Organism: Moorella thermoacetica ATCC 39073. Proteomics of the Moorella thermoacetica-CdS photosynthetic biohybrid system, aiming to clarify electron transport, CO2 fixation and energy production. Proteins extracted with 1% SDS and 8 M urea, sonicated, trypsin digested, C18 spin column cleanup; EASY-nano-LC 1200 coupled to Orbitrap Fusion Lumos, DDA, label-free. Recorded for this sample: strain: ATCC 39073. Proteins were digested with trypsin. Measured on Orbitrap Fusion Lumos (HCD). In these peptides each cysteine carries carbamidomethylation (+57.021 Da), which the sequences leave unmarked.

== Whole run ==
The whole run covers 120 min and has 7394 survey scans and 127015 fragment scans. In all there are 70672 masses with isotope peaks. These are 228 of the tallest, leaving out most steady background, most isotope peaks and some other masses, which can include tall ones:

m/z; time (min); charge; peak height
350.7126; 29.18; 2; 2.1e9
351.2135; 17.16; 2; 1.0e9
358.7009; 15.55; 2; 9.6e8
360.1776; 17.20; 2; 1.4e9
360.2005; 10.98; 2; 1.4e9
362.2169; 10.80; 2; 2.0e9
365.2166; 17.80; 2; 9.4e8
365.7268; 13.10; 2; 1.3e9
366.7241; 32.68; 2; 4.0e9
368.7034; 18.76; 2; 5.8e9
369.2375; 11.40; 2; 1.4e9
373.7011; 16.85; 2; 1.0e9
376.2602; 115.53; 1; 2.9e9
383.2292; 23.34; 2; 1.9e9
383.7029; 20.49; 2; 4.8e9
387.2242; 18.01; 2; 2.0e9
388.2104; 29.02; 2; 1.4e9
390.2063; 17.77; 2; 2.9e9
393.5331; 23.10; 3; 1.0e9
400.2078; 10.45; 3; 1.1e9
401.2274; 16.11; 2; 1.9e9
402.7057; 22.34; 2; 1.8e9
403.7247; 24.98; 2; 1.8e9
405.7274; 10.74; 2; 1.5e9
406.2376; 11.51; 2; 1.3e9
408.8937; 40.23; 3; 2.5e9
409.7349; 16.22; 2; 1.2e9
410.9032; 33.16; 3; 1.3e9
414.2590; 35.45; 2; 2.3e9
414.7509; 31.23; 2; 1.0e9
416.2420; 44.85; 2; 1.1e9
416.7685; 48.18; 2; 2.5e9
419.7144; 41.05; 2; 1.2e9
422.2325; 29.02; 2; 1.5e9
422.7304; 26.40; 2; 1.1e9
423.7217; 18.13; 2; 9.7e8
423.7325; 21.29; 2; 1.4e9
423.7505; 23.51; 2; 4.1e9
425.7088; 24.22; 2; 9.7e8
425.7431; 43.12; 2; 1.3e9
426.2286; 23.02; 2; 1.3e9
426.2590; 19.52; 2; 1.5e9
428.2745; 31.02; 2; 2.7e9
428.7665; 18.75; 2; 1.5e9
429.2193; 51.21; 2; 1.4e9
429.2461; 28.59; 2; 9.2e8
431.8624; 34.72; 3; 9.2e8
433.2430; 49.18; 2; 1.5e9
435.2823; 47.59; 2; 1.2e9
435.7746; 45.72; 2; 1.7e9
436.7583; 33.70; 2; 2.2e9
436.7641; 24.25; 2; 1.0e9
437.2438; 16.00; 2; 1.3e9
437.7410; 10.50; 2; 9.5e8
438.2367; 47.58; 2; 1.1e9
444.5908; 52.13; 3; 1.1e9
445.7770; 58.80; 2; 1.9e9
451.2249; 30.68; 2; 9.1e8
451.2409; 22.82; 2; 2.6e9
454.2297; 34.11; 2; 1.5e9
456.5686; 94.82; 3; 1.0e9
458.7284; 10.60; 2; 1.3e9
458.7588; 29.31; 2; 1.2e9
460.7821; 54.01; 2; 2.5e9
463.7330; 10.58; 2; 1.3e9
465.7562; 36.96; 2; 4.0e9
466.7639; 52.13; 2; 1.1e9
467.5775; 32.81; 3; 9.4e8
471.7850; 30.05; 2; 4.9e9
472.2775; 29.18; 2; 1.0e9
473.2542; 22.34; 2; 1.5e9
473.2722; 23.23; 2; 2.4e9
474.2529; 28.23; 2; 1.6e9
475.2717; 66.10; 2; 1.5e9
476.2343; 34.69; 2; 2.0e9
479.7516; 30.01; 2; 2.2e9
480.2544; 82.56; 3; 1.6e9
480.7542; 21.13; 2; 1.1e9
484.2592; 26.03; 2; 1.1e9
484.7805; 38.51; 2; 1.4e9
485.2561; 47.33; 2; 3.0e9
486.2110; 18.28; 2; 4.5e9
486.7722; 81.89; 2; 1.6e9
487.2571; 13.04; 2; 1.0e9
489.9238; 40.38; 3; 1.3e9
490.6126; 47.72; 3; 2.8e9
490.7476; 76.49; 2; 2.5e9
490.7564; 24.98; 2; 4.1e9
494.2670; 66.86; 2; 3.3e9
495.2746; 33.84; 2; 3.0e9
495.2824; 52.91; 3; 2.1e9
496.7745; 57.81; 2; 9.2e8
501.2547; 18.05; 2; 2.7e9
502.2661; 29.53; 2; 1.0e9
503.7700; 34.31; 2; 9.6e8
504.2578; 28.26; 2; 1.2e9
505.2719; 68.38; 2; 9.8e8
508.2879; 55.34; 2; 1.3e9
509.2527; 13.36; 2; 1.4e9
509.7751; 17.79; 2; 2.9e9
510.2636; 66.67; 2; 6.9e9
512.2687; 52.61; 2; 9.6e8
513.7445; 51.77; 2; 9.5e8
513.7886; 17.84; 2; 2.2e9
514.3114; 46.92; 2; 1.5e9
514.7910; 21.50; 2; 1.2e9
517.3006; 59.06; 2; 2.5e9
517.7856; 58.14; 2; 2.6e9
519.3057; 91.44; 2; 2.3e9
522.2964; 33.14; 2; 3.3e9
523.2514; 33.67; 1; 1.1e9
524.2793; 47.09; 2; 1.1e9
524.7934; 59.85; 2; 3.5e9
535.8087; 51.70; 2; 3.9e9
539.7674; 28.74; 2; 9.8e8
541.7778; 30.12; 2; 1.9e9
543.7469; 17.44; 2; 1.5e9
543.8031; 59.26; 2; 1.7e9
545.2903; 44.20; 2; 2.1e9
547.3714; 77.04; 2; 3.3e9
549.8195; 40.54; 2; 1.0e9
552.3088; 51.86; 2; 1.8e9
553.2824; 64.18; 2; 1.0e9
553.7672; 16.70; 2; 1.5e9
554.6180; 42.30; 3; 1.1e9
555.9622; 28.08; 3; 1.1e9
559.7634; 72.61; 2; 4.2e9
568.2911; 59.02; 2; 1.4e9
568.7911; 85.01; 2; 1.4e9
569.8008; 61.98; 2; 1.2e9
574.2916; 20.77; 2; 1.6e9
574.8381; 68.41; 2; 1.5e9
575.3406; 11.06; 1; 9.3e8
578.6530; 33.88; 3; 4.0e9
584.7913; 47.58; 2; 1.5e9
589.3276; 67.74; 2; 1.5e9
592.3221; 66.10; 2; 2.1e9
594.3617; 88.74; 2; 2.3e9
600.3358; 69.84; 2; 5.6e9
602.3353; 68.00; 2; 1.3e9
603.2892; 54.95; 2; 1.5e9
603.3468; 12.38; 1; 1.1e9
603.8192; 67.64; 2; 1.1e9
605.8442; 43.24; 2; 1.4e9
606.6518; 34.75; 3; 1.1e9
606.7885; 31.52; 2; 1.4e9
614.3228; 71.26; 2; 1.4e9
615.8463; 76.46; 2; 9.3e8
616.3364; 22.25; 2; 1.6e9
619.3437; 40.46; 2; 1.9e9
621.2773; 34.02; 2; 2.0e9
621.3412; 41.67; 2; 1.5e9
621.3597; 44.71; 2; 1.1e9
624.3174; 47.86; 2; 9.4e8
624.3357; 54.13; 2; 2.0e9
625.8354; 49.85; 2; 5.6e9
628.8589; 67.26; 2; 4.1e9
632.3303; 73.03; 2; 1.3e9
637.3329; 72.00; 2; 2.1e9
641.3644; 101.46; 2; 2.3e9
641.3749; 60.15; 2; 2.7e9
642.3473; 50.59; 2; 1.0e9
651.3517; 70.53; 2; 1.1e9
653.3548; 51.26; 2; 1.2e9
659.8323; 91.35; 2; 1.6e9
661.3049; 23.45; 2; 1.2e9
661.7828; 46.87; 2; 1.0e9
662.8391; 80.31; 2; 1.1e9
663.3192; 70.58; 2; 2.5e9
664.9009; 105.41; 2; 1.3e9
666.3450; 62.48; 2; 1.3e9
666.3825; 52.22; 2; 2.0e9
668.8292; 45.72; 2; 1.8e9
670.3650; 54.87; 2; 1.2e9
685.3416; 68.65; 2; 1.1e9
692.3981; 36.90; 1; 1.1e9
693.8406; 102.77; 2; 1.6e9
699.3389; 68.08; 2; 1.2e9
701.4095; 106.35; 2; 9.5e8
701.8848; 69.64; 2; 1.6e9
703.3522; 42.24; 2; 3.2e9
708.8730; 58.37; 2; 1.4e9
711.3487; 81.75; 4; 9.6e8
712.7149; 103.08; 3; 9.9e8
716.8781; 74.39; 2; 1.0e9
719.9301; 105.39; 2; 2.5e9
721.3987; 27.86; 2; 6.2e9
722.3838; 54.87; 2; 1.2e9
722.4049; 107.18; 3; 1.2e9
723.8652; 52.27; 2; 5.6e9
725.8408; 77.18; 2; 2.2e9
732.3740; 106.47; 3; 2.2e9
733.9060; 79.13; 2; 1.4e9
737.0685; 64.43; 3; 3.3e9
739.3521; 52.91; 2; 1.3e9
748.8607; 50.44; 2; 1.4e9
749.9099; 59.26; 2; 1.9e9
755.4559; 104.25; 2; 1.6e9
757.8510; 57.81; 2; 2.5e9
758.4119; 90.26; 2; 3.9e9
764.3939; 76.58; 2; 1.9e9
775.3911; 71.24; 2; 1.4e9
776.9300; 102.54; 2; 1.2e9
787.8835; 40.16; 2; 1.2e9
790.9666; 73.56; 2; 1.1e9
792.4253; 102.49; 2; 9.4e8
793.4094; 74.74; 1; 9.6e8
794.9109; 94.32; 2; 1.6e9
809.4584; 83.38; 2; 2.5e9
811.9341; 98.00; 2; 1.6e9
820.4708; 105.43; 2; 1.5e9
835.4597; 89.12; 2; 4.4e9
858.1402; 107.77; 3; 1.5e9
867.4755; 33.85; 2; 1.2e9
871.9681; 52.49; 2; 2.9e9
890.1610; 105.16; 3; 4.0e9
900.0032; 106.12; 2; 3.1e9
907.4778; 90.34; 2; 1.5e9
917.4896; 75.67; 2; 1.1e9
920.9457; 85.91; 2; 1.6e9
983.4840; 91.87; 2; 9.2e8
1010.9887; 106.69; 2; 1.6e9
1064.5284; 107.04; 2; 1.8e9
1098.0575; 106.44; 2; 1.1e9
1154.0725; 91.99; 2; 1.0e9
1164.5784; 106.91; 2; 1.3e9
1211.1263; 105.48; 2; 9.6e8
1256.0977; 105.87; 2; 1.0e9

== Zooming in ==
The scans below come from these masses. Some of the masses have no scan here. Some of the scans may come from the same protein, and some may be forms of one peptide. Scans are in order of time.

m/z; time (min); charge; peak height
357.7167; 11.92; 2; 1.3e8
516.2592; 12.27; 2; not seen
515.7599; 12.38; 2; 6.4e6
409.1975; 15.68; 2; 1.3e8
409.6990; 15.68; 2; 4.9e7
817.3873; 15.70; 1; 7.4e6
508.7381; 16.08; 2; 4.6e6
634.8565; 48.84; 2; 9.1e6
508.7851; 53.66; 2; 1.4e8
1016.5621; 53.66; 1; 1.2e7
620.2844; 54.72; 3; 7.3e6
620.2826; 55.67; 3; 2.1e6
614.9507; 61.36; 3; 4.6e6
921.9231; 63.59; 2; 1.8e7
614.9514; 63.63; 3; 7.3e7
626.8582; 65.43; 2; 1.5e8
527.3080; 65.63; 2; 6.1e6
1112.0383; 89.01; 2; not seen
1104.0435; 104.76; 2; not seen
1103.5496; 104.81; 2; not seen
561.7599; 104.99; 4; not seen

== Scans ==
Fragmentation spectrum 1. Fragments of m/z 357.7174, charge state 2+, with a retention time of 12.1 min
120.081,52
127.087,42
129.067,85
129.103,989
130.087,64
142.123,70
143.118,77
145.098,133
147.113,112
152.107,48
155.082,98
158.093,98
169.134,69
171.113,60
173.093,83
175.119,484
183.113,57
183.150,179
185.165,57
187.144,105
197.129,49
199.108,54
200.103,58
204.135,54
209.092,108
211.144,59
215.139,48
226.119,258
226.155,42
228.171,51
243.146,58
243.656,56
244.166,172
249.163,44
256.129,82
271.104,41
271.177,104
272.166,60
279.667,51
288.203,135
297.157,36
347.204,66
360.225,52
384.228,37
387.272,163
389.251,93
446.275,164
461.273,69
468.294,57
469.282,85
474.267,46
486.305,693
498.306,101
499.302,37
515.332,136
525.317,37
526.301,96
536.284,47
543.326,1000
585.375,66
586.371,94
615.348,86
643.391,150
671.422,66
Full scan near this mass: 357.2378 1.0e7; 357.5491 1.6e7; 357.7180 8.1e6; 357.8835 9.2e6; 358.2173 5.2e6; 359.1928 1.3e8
Interpreted peaks:
y1: 175.12
y2: 288.20
y3: 387.27
y4: 515.33
y5: 586.37
y6: 643.39
b2: 129.07
b3: 200.10
y1-NH3: 158.09
y2-NH3: 271.18
y4-NH3: 498.31
First choice: AGAQVIR
Conf.: 50%
Alternative assignments: AGAQVLR (50%)
Probable co-eluting peptide: LTANKPGTIR, charge 3, m/z 357.55; its peaks: b2 215.14, y3 389.25, y4 446.28, y5 543.33, y6 671.42

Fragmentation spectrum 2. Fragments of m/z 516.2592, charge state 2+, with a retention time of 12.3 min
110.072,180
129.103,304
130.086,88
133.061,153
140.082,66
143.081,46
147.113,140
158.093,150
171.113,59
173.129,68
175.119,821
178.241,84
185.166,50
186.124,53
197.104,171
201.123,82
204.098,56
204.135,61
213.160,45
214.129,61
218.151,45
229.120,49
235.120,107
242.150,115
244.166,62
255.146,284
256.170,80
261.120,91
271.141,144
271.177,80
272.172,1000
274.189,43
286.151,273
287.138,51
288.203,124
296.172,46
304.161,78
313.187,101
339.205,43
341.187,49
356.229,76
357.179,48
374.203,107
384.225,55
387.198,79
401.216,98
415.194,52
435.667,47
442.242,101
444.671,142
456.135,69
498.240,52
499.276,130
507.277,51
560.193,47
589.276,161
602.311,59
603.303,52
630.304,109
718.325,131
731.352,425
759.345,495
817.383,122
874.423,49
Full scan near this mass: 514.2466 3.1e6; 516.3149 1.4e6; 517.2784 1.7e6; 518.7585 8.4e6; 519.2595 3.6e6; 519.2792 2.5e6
Interpreted peaks:
y1: 175.12
y2: 272.17
y3: 401.22
y5: 589.28
y6: 718.33
y7: 817.38
b2: 214.13
b4: 442.24
b6: 630.30
b7: 759.35
y1-NH3: 158.09
y2-NH3: 255.15
b2-NH3: 197.10
b3-NH3: 296.17
a6: 602.31
a7: 731.35
VE-CO internal: 201.12
VE internal: 229.12
First choice: GRVEGMEPR as its M+1 isotope
Conf.: 99%

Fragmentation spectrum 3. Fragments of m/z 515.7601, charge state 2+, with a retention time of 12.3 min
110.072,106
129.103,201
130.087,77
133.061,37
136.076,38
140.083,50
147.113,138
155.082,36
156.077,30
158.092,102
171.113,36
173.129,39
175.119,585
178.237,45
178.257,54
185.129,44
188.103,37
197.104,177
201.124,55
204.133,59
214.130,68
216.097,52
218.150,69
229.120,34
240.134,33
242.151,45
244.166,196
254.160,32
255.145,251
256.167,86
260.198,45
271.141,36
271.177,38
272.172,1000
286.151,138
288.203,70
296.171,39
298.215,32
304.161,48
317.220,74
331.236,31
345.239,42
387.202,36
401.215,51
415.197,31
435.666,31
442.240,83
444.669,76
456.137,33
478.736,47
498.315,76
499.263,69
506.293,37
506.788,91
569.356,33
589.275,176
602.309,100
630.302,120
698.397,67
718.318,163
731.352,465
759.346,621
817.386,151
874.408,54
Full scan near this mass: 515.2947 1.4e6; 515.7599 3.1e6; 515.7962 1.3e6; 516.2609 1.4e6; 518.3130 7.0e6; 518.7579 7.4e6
Interpreted peaks:
y1: 175.12
y2: 272.17
y3: 401.22
y5: 589.28
y6: 718.32
y7: 817.39
b2: 214.13
b4: 442.24
b5: 499.26
b6: 630.30
b7: 759.35
y1-NH3: 158.09
y2-H2O: 254.16
y2-NH3: 255.15
y8-NH3++: 478.74
b2-NH3: 197.10
b3-NH3: 296.17
a6: 602.31
a7: 731.35
VE-CO internal: 201.12
VE internal: 229.12
First choice: GRVEGMEPR
Conf.: 99%

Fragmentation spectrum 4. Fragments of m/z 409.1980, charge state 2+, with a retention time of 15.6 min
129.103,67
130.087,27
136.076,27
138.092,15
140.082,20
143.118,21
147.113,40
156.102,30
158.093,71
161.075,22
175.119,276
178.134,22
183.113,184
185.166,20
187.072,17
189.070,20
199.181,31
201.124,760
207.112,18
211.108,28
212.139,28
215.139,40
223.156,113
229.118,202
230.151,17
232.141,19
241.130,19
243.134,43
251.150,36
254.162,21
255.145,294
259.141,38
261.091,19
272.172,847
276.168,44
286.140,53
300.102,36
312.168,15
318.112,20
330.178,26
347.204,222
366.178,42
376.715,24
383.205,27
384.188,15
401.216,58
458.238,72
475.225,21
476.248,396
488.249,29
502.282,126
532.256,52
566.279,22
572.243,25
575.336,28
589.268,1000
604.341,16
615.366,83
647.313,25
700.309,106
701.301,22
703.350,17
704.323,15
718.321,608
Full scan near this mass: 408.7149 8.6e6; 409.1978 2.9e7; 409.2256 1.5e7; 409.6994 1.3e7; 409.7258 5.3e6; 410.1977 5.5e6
Relative to scan 3, this peptide measures about 213.12 Da lighter. The peaks in common include scan 3's y1, y2, y3 and y6. Shifted by that mass: that scan's b4 to 229.12 (b2 here), b5 to 286.14 (b3 here).
Interpreted peaks:
y1: 175.12
y2: 272.17
y3: 401.22
y4: 532.26
y6: 718.32
b2: 229.12
b3: 286.14
y1-NH3: 158.09
y2-H2O: 254.16
y2-NH3: 255.15
y3-H2O: 383.21
y3-NH3: 384.19
y6-H2O: 700.31
b2-H2O: 211.11
a2: 201.12
GM-CO internal: 161.08
EG internal: 187.07
GM internal: 189.07
ME internal: 261.09
EGM-H2O internal: 300.10
EGM internal: 318.11
First choice: VEGMEPR
Conf.: 99%

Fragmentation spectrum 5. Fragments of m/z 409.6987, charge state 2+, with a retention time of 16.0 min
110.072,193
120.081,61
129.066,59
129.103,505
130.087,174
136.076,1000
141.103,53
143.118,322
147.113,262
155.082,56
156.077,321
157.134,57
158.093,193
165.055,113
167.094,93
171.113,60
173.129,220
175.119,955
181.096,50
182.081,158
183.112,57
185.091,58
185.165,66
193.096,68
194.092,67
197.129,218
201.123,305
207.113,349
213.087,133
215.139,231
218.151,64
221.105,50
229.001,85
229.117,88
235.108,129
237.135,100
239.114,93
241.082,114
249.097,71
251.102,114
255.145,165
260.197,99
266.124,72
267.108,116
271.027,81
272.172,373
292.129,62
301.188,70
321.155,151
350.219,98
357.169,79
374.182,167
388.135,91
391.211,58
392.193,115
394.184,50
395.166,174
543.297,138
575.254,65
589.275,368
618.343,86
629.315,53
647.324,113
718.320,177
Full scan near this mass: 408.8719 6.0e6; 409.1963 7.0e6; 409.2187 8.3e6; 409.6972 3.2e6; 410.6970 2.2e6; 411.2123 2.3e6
Interpreted peaks:
y1: 175.12
y2: 272.17
y5: 589.28
y6: 718.32
b2: 229.12
y1-NH3: 158.09
y2-NH3: 255.15
a2: 201.12
First choice: VEGMEPR as its M+1 isotope
Conf.: 90%

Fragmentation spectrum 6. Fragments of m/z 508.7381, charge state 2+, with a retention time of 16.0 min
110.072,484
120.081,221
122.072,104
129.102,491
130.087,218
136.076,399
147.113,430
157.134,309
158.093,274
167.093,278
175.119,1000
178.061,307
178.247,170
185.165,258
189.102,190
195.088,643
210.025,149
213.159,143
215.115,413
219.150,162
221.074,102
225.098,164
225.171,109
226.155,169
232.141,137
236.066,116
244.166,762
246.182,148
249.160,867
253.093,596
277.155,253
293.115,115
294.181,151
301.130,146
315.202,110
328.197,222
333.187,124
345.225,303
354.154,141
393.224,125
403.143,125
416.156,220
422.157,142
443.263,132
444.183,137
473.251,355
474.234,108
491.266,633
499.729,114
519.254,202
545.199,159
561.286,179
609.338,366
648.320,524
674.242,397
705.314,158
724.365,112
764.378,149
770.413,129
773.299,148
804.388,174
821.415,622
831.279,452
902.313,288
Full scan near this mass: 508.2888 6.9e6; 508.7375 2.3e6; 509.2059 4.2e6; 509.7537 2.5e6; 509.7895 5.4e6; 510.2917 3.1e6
Interpreted peaks:
y1: 147.11
y2: 244.17
y6: 764.38
b2: 253.09
b3: 416.16
b4: 545.20
b5: 674.24
y1-H2O: 129.10
y1-NH3: 130.09
y2-H2O: 226.16
a2: 225.10
p-H2O++: 499.73
YEE internal: 422.16
imm(H): 110.07
imm(Y): 136.08
First choice: DHYEEVPK
Conf.: 99%

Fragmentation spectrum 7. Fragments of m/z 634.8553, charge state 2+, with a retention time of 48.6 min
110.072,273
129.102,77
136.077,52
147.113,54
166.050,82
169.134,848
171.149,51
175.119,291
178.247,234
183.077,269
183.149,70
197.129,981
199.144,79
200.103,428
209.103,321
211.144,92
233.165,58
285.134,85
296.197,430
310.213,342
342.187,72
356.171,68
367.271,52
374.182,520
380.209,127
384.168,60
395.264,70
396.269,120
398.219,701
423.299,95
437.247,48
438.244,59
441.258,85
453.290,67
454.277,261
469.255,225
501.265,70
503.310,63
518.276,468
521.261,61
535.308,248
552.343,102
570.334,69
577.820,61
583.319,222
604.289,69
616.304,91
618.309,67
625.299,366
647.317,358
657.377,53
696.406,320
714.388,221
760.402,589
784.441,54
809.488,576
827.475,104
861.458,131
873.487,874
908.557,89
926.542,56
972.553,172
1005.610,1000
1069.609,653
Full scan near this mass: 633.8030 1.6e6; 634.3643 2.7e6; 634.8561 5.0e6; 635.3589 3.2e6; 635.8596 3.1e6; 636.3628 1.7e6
Interpreted peaks:
y1: 175.12
y4: 518.28
y5: 647.32
y6: 760.40
y7: 873.49
y7++: 437.25
y8: 972.55
y9: 1069.61
y9++: 535.31
b2: 200.10
y4-CH4SO: 454.28
y5-CH4SO: 583.32
y6-CH4SO: 696.41
y7-CH4SO: 809.49
y8-CH4SO: 908.56
y9-CH4SO: 1005.61
y9-CH4SO++: 503.31
b2-NH3: 183.08
PVL internal: 310.21
PVLL internal: 423.30
PVLLE internal: 552.34
First choice: AQPVLLEPVM[Oxidation]R
Conf.: 99%

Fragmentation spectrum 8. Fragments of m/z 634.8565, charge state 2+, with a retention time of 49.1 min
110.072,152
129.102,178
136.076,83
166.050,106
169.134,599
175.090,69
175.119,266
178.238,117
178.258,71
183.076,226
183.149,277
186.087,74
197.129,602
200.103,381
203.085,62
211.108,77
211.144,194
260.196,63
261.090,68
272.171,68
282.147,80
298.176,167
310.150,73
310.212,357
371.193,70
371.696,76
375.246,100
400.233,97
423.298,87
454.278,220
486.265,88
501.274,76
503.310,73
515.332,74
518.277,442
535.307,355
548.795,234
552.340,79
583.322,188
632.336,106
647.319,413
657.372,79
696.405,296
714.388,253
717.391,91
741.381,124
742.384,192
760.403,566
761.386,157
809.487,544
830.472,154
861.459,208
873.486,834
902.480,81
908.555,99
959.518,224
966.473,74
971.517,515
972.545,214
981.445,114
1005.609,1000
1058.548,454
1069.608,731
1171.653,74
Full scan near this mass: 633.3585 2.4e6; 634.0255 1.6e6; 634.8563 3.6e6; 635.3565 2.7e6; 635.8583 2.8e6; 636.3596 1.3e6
Same precursor as scan 7 and at about the same time. Recurring here: that scan's b2, y1, y4, y5, y6, y7, y9 and y9++.
Interpreted peaks:
y1: 175.12
y4: 518.28
y5: 647.32
y6: 760.40
y7: 873.49
y9: 1069.61
y9++: 535.31
b2: 200.10
y4-CH4SO: 454.28
y5-CH4SO: 583.32
y6-CH4SO: 696.41
y6-H2O++: 371.70
y7-CH4SO: 809.49
y8-CH4SO: 908.56
y9-CH4SO: 1005.61
y9-CH4SO++: 503.31
b2-NH3: 183.08
b8-H2O: 830.47
PVL internal: 310.21
PVLL internal: 423.30
PVLLE internal: 552.34
First choice: AQPVLLEPVM[Oxidation]R
Conf.: 99%

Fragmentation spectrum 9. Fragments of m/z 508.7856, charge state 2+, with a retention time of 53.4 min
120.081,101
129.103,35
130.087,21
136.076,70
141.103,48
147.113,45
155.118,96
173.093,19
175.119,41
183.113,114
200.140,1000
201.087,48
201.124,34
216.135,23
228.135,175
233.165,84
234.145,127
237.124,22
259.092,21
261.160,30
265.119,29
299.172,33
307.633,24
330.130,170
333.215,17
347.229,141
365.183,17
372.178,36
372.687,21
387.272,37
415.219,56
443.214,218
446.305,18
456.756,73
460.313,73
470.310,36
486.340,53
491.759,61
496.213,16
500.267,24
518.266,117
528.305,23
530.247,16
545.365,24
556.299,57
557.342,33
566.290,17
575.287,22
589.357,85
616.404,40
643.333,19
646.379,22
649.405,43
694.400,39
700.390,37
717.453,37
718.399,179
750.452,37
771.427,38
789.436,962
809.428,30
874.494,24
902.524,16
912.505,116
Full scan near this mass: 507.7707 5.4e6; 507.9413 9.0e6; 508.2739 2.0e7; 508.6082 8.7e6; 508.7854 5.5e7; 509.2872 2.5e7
Interpreted peaks:
y1: 147.11
y2: 234.15
y3: 347.23
y4: 460.31
y5: 589.36
y6: 718.40
y7: 789.44
y8: 902.52
b2: 228.14
b3: 299.17
y1-H2O: 129.10
y1-NH3: 130.09
y2-H2O: 216.14
y6-H2O: 700.39
y7-H2O: 771.43
a2: 200.14
p-NH3++: 500.27
AE-CO internal: 173.09
IS-H2O internal: 183.11
AE internal: 201.09
IS internal: 201.12
EE internal: 259.09
AEE internal: 330.13
EEI internal: 372.18
IAEE internal: 443.21
First choice: NIAEEIISK
Conf.: 99%
Probable co-eluting peptide: HKDDIYTYVVLR, charge 3, m/z 507.94; its peaks: y1 175.12, y3 387.27, y4 486.34, b4 496.21, y5 649.41, y6 750.45

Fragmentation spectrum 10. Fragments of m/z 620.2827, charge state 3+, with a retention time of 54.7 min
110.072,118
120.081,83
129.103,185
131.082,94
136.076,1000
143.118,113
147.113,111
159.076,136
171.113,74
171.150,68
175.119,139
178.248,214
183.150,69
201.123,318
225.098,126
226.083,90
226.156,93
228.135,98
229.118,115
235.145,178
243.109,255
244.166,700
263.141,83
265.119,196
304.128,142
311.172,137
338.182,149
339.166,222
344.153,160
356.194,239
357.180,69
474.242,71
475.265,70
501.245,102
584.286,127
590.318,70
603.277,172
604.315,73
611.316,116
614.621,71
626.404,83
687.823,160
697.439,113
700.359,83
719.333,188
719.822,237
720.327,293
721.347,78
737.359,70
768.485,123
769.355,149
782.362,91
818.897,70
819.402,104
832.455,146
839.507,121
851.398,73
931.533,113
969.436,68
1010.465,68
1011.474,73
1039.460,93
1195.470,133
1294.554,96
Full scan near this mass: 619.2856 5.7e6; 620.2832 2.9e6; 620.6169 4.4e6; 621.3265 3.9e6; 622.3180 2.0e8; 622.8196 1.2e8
Interpreted peaks:
y1: 147.11
y2: 244.17
y11++: 719.82
y12++: 769.36
b2: 159.08
y1-H2O: 129.10
y2-H2O: 226.16
y11-CH4SO++: 687.82
y12-CH4SO++: 737.36
b3-H2O: 304.13
a2: 131.08
imm(H): 110.07
imm(F): 120.08
imm(Y): 136.08
y11++ M+1: 720.33
First choice: GTYVM[Oxidation]QFDHYEEVPK
Conf.: 90%

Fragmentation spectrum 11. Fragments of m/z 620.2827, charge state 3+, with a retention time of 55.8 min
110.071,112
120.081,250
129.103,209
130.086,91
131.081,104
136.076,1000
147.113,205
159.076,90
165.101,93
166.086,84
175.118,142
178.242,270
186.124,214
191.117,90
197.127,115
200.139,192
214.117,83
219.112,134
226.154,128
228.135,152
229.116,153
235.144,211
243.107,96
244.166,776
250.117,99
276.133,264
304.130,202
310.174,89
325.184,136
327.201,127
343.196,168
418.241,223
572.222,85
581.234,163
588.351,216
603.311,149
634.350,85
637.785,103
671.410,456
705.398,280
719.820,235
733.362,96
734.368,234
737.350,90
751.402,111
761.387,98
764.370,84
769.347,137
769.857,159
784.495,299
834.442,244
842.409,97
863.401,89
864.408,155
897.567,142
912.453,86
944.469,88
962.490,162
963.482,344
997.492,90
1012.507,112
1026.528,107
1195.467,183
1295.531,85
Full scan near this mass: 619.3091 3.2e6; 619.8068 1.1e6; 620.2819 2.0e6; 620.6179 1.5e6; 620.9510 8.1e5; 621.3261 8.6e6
The same precursor as scan 10. Shared peaks include scan 10's b2, y1, y2, y11++ and y12++.
Interpreted peaks:
y1: 147.11
y2: 244.17
y6: 764.37
y11++: 719.82
y12++: 769.35
b2: 159.08
y1-H2O: 129.10
y1-NH3: 130.09
y2-H2O: 226.15
y10-NH3++: 637.79
y12-CH4SO++: 737.35
b3-H2O: 304.13
a2: 131.08
imm(H): 110.07
imm(F): 120.08
imm(Y): 136.08
First choice: GTYVM[Oxidation]QFDHYEEVPK
Conf.: 90%

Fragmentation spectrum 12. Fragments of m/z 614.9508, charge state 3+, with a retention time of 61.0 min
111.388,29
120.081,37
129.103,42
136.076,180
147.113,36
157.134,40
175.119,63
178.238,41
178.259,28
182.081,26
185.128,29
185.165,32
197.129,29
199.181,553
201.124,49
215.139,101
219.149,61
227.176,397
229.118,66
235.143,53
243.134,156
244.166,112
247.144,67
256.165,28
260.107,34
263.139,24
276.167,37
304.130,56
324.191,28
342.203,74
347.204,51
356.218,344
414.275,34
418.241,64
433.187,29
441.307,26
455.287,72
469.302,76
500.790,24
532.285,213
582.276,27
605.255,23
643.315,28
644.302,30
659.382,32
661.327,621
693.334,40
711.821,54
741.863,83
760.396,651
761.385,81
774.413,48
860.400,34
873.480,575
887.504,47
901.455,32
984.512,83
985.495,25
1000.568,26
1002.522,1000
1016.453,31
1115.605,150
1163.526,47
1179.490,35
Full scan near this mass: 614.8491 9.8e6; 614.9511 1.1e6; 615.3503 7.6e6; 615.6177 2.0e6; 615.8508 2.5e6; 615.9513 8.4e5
Relative to scan 10, this peptide measures about 16.00 Da lighter. Shared peaks include scan 10's y1 and y2. Moved by the same mass, divided by the ion's charge: that scan's y11++ to 711.82.
Interpreted peaks:
y1: 147.11
y2: 244.17
y7: 901.46
y8: 1016.45
y9: 1163.53
y9++: 582.28
y11++: 711.82
y1-H2O: 129.10
b3-H2O: 304.13
imm(F): 120.08
imm(Y): 136.08
First choice: GTYVMQFDHYEEVPK
Conf.: 90%
Probable co-eluting peptide: ILELVENAATR, charge 2, m/z 614.85; its peaks: y1 175.12, b2 227.18, y2 276.17, y3 347.20, b3 356.22, y4 418.24, b4 469.30, y5 532.29, y6 661.33, y7 760.40, y8 873.48, y9 1002.52, y10 1115.61

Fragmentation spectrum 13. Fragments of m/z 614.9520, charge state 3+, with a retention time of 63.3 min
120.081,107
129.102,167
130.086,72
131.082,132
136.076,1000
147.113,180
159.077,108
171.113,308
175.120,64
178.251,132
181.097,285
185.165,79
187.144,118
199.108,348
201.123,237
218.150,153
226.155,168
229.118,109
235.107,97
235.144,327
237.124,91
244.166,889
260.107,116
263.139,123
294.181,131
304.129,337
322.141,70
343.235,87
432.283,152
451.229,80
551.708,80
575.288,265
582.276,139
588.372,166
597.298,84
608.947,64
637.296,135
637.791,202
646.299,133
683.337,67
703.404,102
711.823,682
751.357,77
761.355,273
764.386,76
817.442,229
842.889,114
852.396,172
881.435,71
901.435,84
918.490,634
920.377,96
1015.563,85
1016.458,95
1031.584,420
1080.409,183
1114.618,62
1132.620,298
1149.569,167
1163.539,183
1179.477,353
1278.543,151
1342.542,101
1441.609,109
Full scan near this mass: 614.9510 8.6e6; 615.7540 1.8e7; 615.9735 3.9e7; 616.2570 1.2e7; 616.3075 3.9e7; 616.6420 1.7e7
The same precursor as scan 12, but 2 min later. Shared peaks include scan 12's y1, y2, y7, y8, y9, y9++ and y11++.
Interpreted peaks:
y1: 147.11
y2: 244.17
y3: 343.24
y6: 764.39
y7: 901.44
y7++: 451.23
y8: 1016.46
y9: 1163.54
y9++: 582.28
y10++: 646.30
y11++: 711.82
y12++: 761.36
y13++: 842.89
b2: 159.08
b3: 322.14
y1-H2O: 129.10
y1-NH3: 130.09
y2-H2O: 226.16
y10-H2O++: 637.30
y10-NH3++: 637.79
b3-H2O: 304.13
a2: 131.08
p-H2O+++: 608.95
EV-CO internal: 201.12
EV internal: 229.12
YV-CO internal: 235.14
MQ internal: 260.11
YV internal: 263.14
imm(F): 120.08
imm(Y): 136.08
First choice: GTYVMQFDHYEEVPK
Conf.: 99%

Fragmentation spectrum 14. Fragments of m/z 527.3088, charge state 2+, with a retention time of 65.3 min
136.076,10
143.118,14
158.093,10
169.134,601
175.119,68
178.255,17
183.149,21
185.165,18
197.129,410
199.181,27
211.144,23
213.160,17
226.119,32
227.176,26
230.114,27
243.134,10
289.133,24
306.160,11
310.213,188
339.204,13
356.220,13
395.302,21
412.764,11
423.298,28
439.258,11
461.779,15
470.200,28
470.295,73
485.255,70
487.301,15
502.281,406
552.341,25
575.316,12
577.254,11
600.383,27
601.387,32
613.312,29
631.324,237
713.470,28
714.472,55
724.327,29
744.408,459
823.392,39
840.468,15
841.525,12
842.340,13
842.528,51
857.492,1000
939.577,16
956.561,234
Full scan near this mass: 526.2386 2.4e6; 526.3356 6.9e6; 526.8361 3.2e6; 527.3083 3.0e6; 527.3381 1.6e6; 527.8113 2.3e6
Interpreted peaks:
y1: 175.12
y2: 306.16
y4: 502.28
y5: 631.32
y6: 744.41
y7: 857.49
y8: 956.56
b2: 197.13
b3: 310.21
b4: 423.30
b5: 552.34
y1-NH3: 158.09
y2-NH3: 289.13
y4-NH3: 485.26
y4-NH3++: 243.13
y5-H2O: 613.31
y7-NH3: 840.47
a2: 169.13
a4: 395.30
VL-CO internal: 185.17
LL-CO internal: 199.18
VL internal: 213.16
LL internal: 227.18
LLE internal: 356.22
LEPV internal: 439.26
First choice: PVLLEPVMR
Conf.: 99%

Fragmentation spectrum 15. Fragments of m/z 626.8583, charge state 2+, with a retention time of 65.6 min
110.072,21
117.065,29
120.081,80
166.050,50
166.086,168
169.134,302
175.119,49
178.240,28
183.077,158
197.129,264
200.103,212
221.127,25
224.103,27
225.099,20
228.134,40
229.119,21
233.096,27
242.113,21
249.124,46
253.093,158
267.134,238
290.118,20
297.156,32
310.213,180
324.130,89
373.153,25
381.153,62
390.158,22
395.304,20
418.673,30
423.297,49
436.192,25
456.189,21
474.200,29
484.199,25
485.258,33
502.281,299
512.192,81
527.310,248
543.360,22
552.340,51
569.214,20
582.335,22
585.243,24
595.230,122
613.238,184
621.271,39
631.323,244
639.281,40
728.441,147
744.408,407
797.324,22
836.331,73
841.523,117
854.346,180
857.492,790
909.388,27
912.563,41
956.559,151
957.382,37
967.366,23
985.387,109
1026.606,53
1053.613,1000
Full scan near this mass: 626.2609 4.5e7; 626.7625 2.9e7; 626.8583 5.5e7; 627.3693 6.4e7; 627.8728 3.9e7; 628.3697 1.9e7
Compared with scan 7, the neutral mass is about 15.99 Da lighter. Shared peaks include that scan's b2 and y1. Shifted by that mass: that scan's y4 to 502.28, y5 to 631.32, y6 to 744.41, y7 to 857.49, y8 to 956.56.
Interpreted peaks:
y1: 175.12
y4: 502.28
y5: 631.32
y6: 744.41
y7: 857.49
y8: 956.56
y9: 1053.61
y9++: 527.31
b2: 200.10
b3: 297.16
y4-NH3: 485.26
y10-H2O++: 582.34
b2-NH3: 183.08
PV-CO internal: 169.13
PV internal: 197.13
PVL internal: 310.21
PVLL internal: 423.30
PVLLE internal: 552.34
First choice: AQPVLLEPVMR
Conf.: 99%
Probable co-eluting peptide: LNNALGQALLAR, charge 2, m/z 627.37; its peaks: b2 228.13, y5 543.36, y7 728.44, y8 841.52, y9 912.56, y10 1026.61

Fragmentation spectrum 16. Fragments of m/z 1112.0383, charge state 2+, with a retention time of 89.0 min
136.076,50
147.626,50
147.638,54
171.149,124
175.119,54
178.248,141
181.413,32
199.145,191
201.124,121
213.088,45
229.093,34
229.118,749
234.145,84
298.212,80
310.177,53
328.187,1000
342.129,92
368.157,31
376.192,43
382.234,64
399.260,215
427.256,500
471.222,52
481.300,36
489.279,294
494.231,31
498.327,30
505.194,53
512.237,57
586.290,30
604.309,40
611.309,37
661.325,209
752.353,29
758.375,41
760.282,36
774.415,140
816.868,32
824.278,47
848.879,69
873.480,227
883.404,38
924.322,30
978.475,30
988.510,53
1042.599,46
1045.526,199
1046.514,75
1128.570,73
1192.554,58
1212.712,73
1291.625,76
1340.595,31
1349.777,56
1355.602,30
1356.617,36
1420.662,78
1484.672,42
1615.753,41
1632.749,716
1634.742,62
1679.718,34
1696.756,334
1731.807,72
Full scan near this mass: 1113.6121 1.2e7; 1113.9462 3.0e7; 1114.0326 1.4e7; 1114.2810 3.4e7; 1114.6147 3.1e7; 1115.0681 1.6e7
Interpreted peaks:
y1: 175.12
y3: 376.19
y4: 489.28
y5: 604.31
y6: 661.33
y7: 774.42
y8: 873.48
y9: 988.51
y10: 1045.53
y11: 1192.55
y13: 1484.67
y15: 1696.76
y15++: 848.88
b2: 229.12
b3: 328.19
b4: 427.26
y5-H2O: 586.29
y11-CH4SO: 1128.57
y12-CH4SO: 1291.63
y15-CH4SO: 1632.75
y15-NH3: 1679.72
b3-H2O: 310.18
a2: 201.12
a4: 399.26
VV-CO internal: 171.15
VV internal: 199.15
PD internal: 213.09
VVV internal: 298.21
PDE internal: 342.13
PDEY internal: 505.19
imm(Y): 136.08
First choice: VEVVVPDEYM[Oxidation]GDVIGDLNSR as its M+1 isotope
Conf.: 99%

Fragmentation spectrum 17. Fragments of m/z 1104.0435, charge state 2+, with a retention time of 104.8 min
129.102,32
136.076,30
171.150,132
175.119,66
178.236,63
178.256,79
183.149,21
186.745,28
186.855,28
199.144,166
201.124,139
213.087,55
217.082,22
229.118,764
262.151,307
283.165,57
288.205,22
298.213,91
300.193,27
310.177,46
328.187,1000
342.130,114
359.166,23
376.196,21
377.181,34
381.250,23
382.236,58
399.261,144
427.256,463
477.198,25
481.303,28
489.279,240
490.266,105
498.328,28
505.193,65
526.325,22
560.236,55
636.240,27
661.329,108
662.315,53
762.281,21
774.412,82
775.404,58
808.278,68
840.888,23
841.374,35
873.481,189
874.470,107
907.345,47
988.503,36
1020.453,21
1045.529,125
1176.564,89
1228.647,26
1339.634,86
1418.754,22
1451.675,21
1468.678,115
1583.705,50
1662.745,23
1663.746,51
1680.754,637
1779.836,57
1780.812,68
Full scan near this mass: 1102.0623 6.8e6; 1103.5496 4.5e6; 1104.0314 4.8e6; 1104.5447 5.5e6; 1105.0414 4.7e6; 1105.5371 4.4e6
Interpreted peaks:
y1: 175.12
y2: 262.15
y3: 376.20
y4: 489.28
y6: 661.33
y7: 774.41
y8: 873.48
y9: 988.50
y10: 1045.53
y11: 1176.56
y12: 1339.63
y13: 1468.68
y14: 1583.71
y15: 1680.75
y15++: 840.89
y16: 1779.84
b2: 229.12
b3: 328.19
b4: 427.26
b5: 526.33
y3-NH3: 359.17
y15-H2O: 1662.75
b3-H2O: 310.18
a2: 201.12
a3: 300.19
a4: 399.26
a5: 498.33
VV-CO internal: 171.15
VV internal: 199.14
PD internal: 213.09
VVV internal: 298.21
PDE internal: 342.13
PDEY internal: 505.19
imm(Y): 136.08
y15-H2O M+1: 1663.75
First choice: VEVVVPDEYMGDVIGDLNSR as its M+1 isotope
Conf.: 99%

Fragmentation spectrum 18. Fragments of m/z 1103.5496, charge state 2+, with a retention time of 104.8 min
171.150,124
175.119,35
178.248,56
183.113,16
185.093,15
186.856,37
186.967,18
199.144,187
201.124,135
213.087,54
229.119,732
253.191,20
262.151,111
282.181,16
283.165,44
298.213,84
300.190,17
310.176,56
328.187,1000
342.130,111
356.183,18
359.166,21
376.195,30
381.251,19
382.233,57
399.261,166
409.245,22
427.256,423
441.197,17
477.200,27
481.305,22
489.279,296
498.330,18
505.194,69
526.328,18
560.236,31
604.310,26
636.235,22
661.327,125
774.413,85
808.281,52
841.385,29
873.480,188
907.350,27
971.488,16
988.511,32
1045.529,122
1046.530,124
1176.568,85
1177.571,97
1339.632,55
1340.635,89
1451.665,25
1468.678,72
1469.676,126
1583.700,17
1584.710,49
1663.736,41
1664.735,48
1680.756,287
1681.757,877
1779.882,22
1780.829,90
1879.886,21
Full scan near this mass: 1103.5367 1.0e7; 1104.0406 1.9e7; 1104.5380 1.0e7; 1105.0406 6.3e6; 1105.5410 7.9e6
Interpreted peaks:
y1: 175.12
y2: 262.15
y3: 376.20
y4: 489.28
y5: 604.31
y6: 661.33
y7: 774.41
y8: 873.48
y9: 988.51
y10: 1045.53
y11: 1176.57
y12: 1339.63
y13: 1468.68
y14: 1583.70
y15: 1680.76
b2: 229.12
b3: 328.19
b4: 427.26
b5: 526.33
y3-NH3: 359.17
y9-NH3: 971.49
y15-NH3: 1663.74
b3-H2O: 310.18
b4-H2O: 409.25
a2: 201.12
a3: 300.19
a4: 399.26
a5: 498.33
VV-CO internal: 171.15
PD-CO internal: 185.09
VV internal: 199.14
PD internal: 213.09
VVV internal: 298.21
PDE internal: 342.13
VPDE internal: 441.20
PDEY internal: 505.19
PDEYM internal: 636.24
y10 M+1: 1046.53
y11 M+1: 1177.57
y12 M+1: 1340.64
y13 M+1: 1469.68
y15-NH3 M+1: 1664.74
First choice: VEVVVPDEYMGDVIGDLNSR
Conf.: 90%

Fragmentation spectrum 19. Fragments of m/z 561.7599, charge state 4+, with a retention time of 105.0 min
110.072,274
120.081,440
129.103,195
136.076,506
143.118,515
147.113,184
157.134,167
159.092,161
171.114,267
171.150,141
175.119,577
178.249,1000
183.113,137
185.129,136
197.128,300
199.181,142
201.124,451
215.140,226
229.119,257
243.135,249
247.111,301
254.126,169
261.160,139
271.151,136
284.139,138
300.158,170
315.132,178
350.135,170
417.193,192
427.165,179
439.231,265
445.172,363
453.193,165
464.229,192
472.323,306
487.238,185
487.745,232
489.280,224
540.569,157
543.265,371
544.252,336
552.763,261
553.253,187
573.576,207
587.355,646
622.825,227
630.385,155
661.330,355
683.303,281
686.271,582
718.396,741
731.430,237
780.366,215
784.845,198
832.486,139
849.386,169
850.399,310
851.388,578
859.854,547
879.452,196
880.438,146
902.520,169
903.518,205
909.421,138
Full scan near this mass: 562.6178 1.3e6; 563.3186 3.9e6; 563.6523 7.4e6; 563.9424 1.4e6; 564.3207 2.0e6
Interpreted peaks:
y1: 175.12
y4: 489.28
y6: 661.33
y15++: 859.85
b2: 229.12
a2: 201.12
imm(Y): 136.08
First choice: VEVVVPDEYMGDVIGDLNSR and a calcium ion in place of two protons (+37.947 Da), position not fixed by the fragments
Conf.: 40%

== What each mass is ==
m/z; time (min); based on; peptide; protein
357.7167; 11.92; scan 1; AGAQVIR (I or L uncertain); fusA
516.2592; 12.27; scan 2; GRVEGMEPR as its M+1 isotope; fusA
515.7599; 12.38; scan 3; GRVEGMEPR; fusA
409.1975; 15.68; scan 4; VEGMEPR; fusA
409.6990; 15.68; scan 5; VEGMEPR as its M+1 isotope; fusA
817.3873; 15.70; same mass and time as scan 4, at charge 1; VEGMEPR; fusA
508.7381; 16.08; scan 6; DHYEEVPK; fusA
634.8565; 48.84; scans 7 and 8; AQPVLLEPVM[Oxidation]R; fusA
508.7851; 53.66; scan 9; NIAEEIISK; fusA
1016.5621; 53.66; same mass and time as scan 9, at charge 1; NIAEEIISK; fusA
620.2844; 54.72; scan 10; GTYVM[Oxidation]QFDHYEEVPK; fusA
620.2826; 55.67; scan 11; GTYVM[Oxidation]QFDHYEEVPK; fusA
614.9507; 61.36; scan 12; GTYVMQFDHYEEVPK; fusA
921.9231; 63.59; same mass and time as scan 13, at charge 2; GTYVMQFDHYEEVPK; fusA
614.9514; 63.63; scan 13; GTYVMQFDHYEEVPK; fusA
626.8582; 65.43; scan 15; AQPVLLEPVMR; fusA
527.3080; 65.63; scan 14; PVLLEPVMR; fusA
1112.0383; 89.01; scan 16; VEVVVPDEYM[Oxidation]GDVIGDLNSR as its M+1 isotope; fusA
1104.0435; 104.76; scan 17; VEVVVPDEYMGDVIGDLNSR as its M+1 isotope; fusA
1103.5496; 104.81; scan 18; VEVVVPDEYMGDVIGDLNSR; fusA
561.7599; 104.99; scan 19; VEVVVPDEYMGDVIGDLNSR + a calcium ion in place of two protons (+37.947 Da) (site open) (only a guess); fusA, if the peptide is right

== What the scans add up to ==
- Scans 1, 2, 3, 4, 5, 6, 7, 8, 9, 10, 11, 12, 13, 14, 15, 16, 17 and 18: 9 peptides of Elongation factor G (fusA, Q2RFP4). These scans cover residues 595-625, 627-642 and 665-688 of its 692 residues. Scan 19 may belong here too.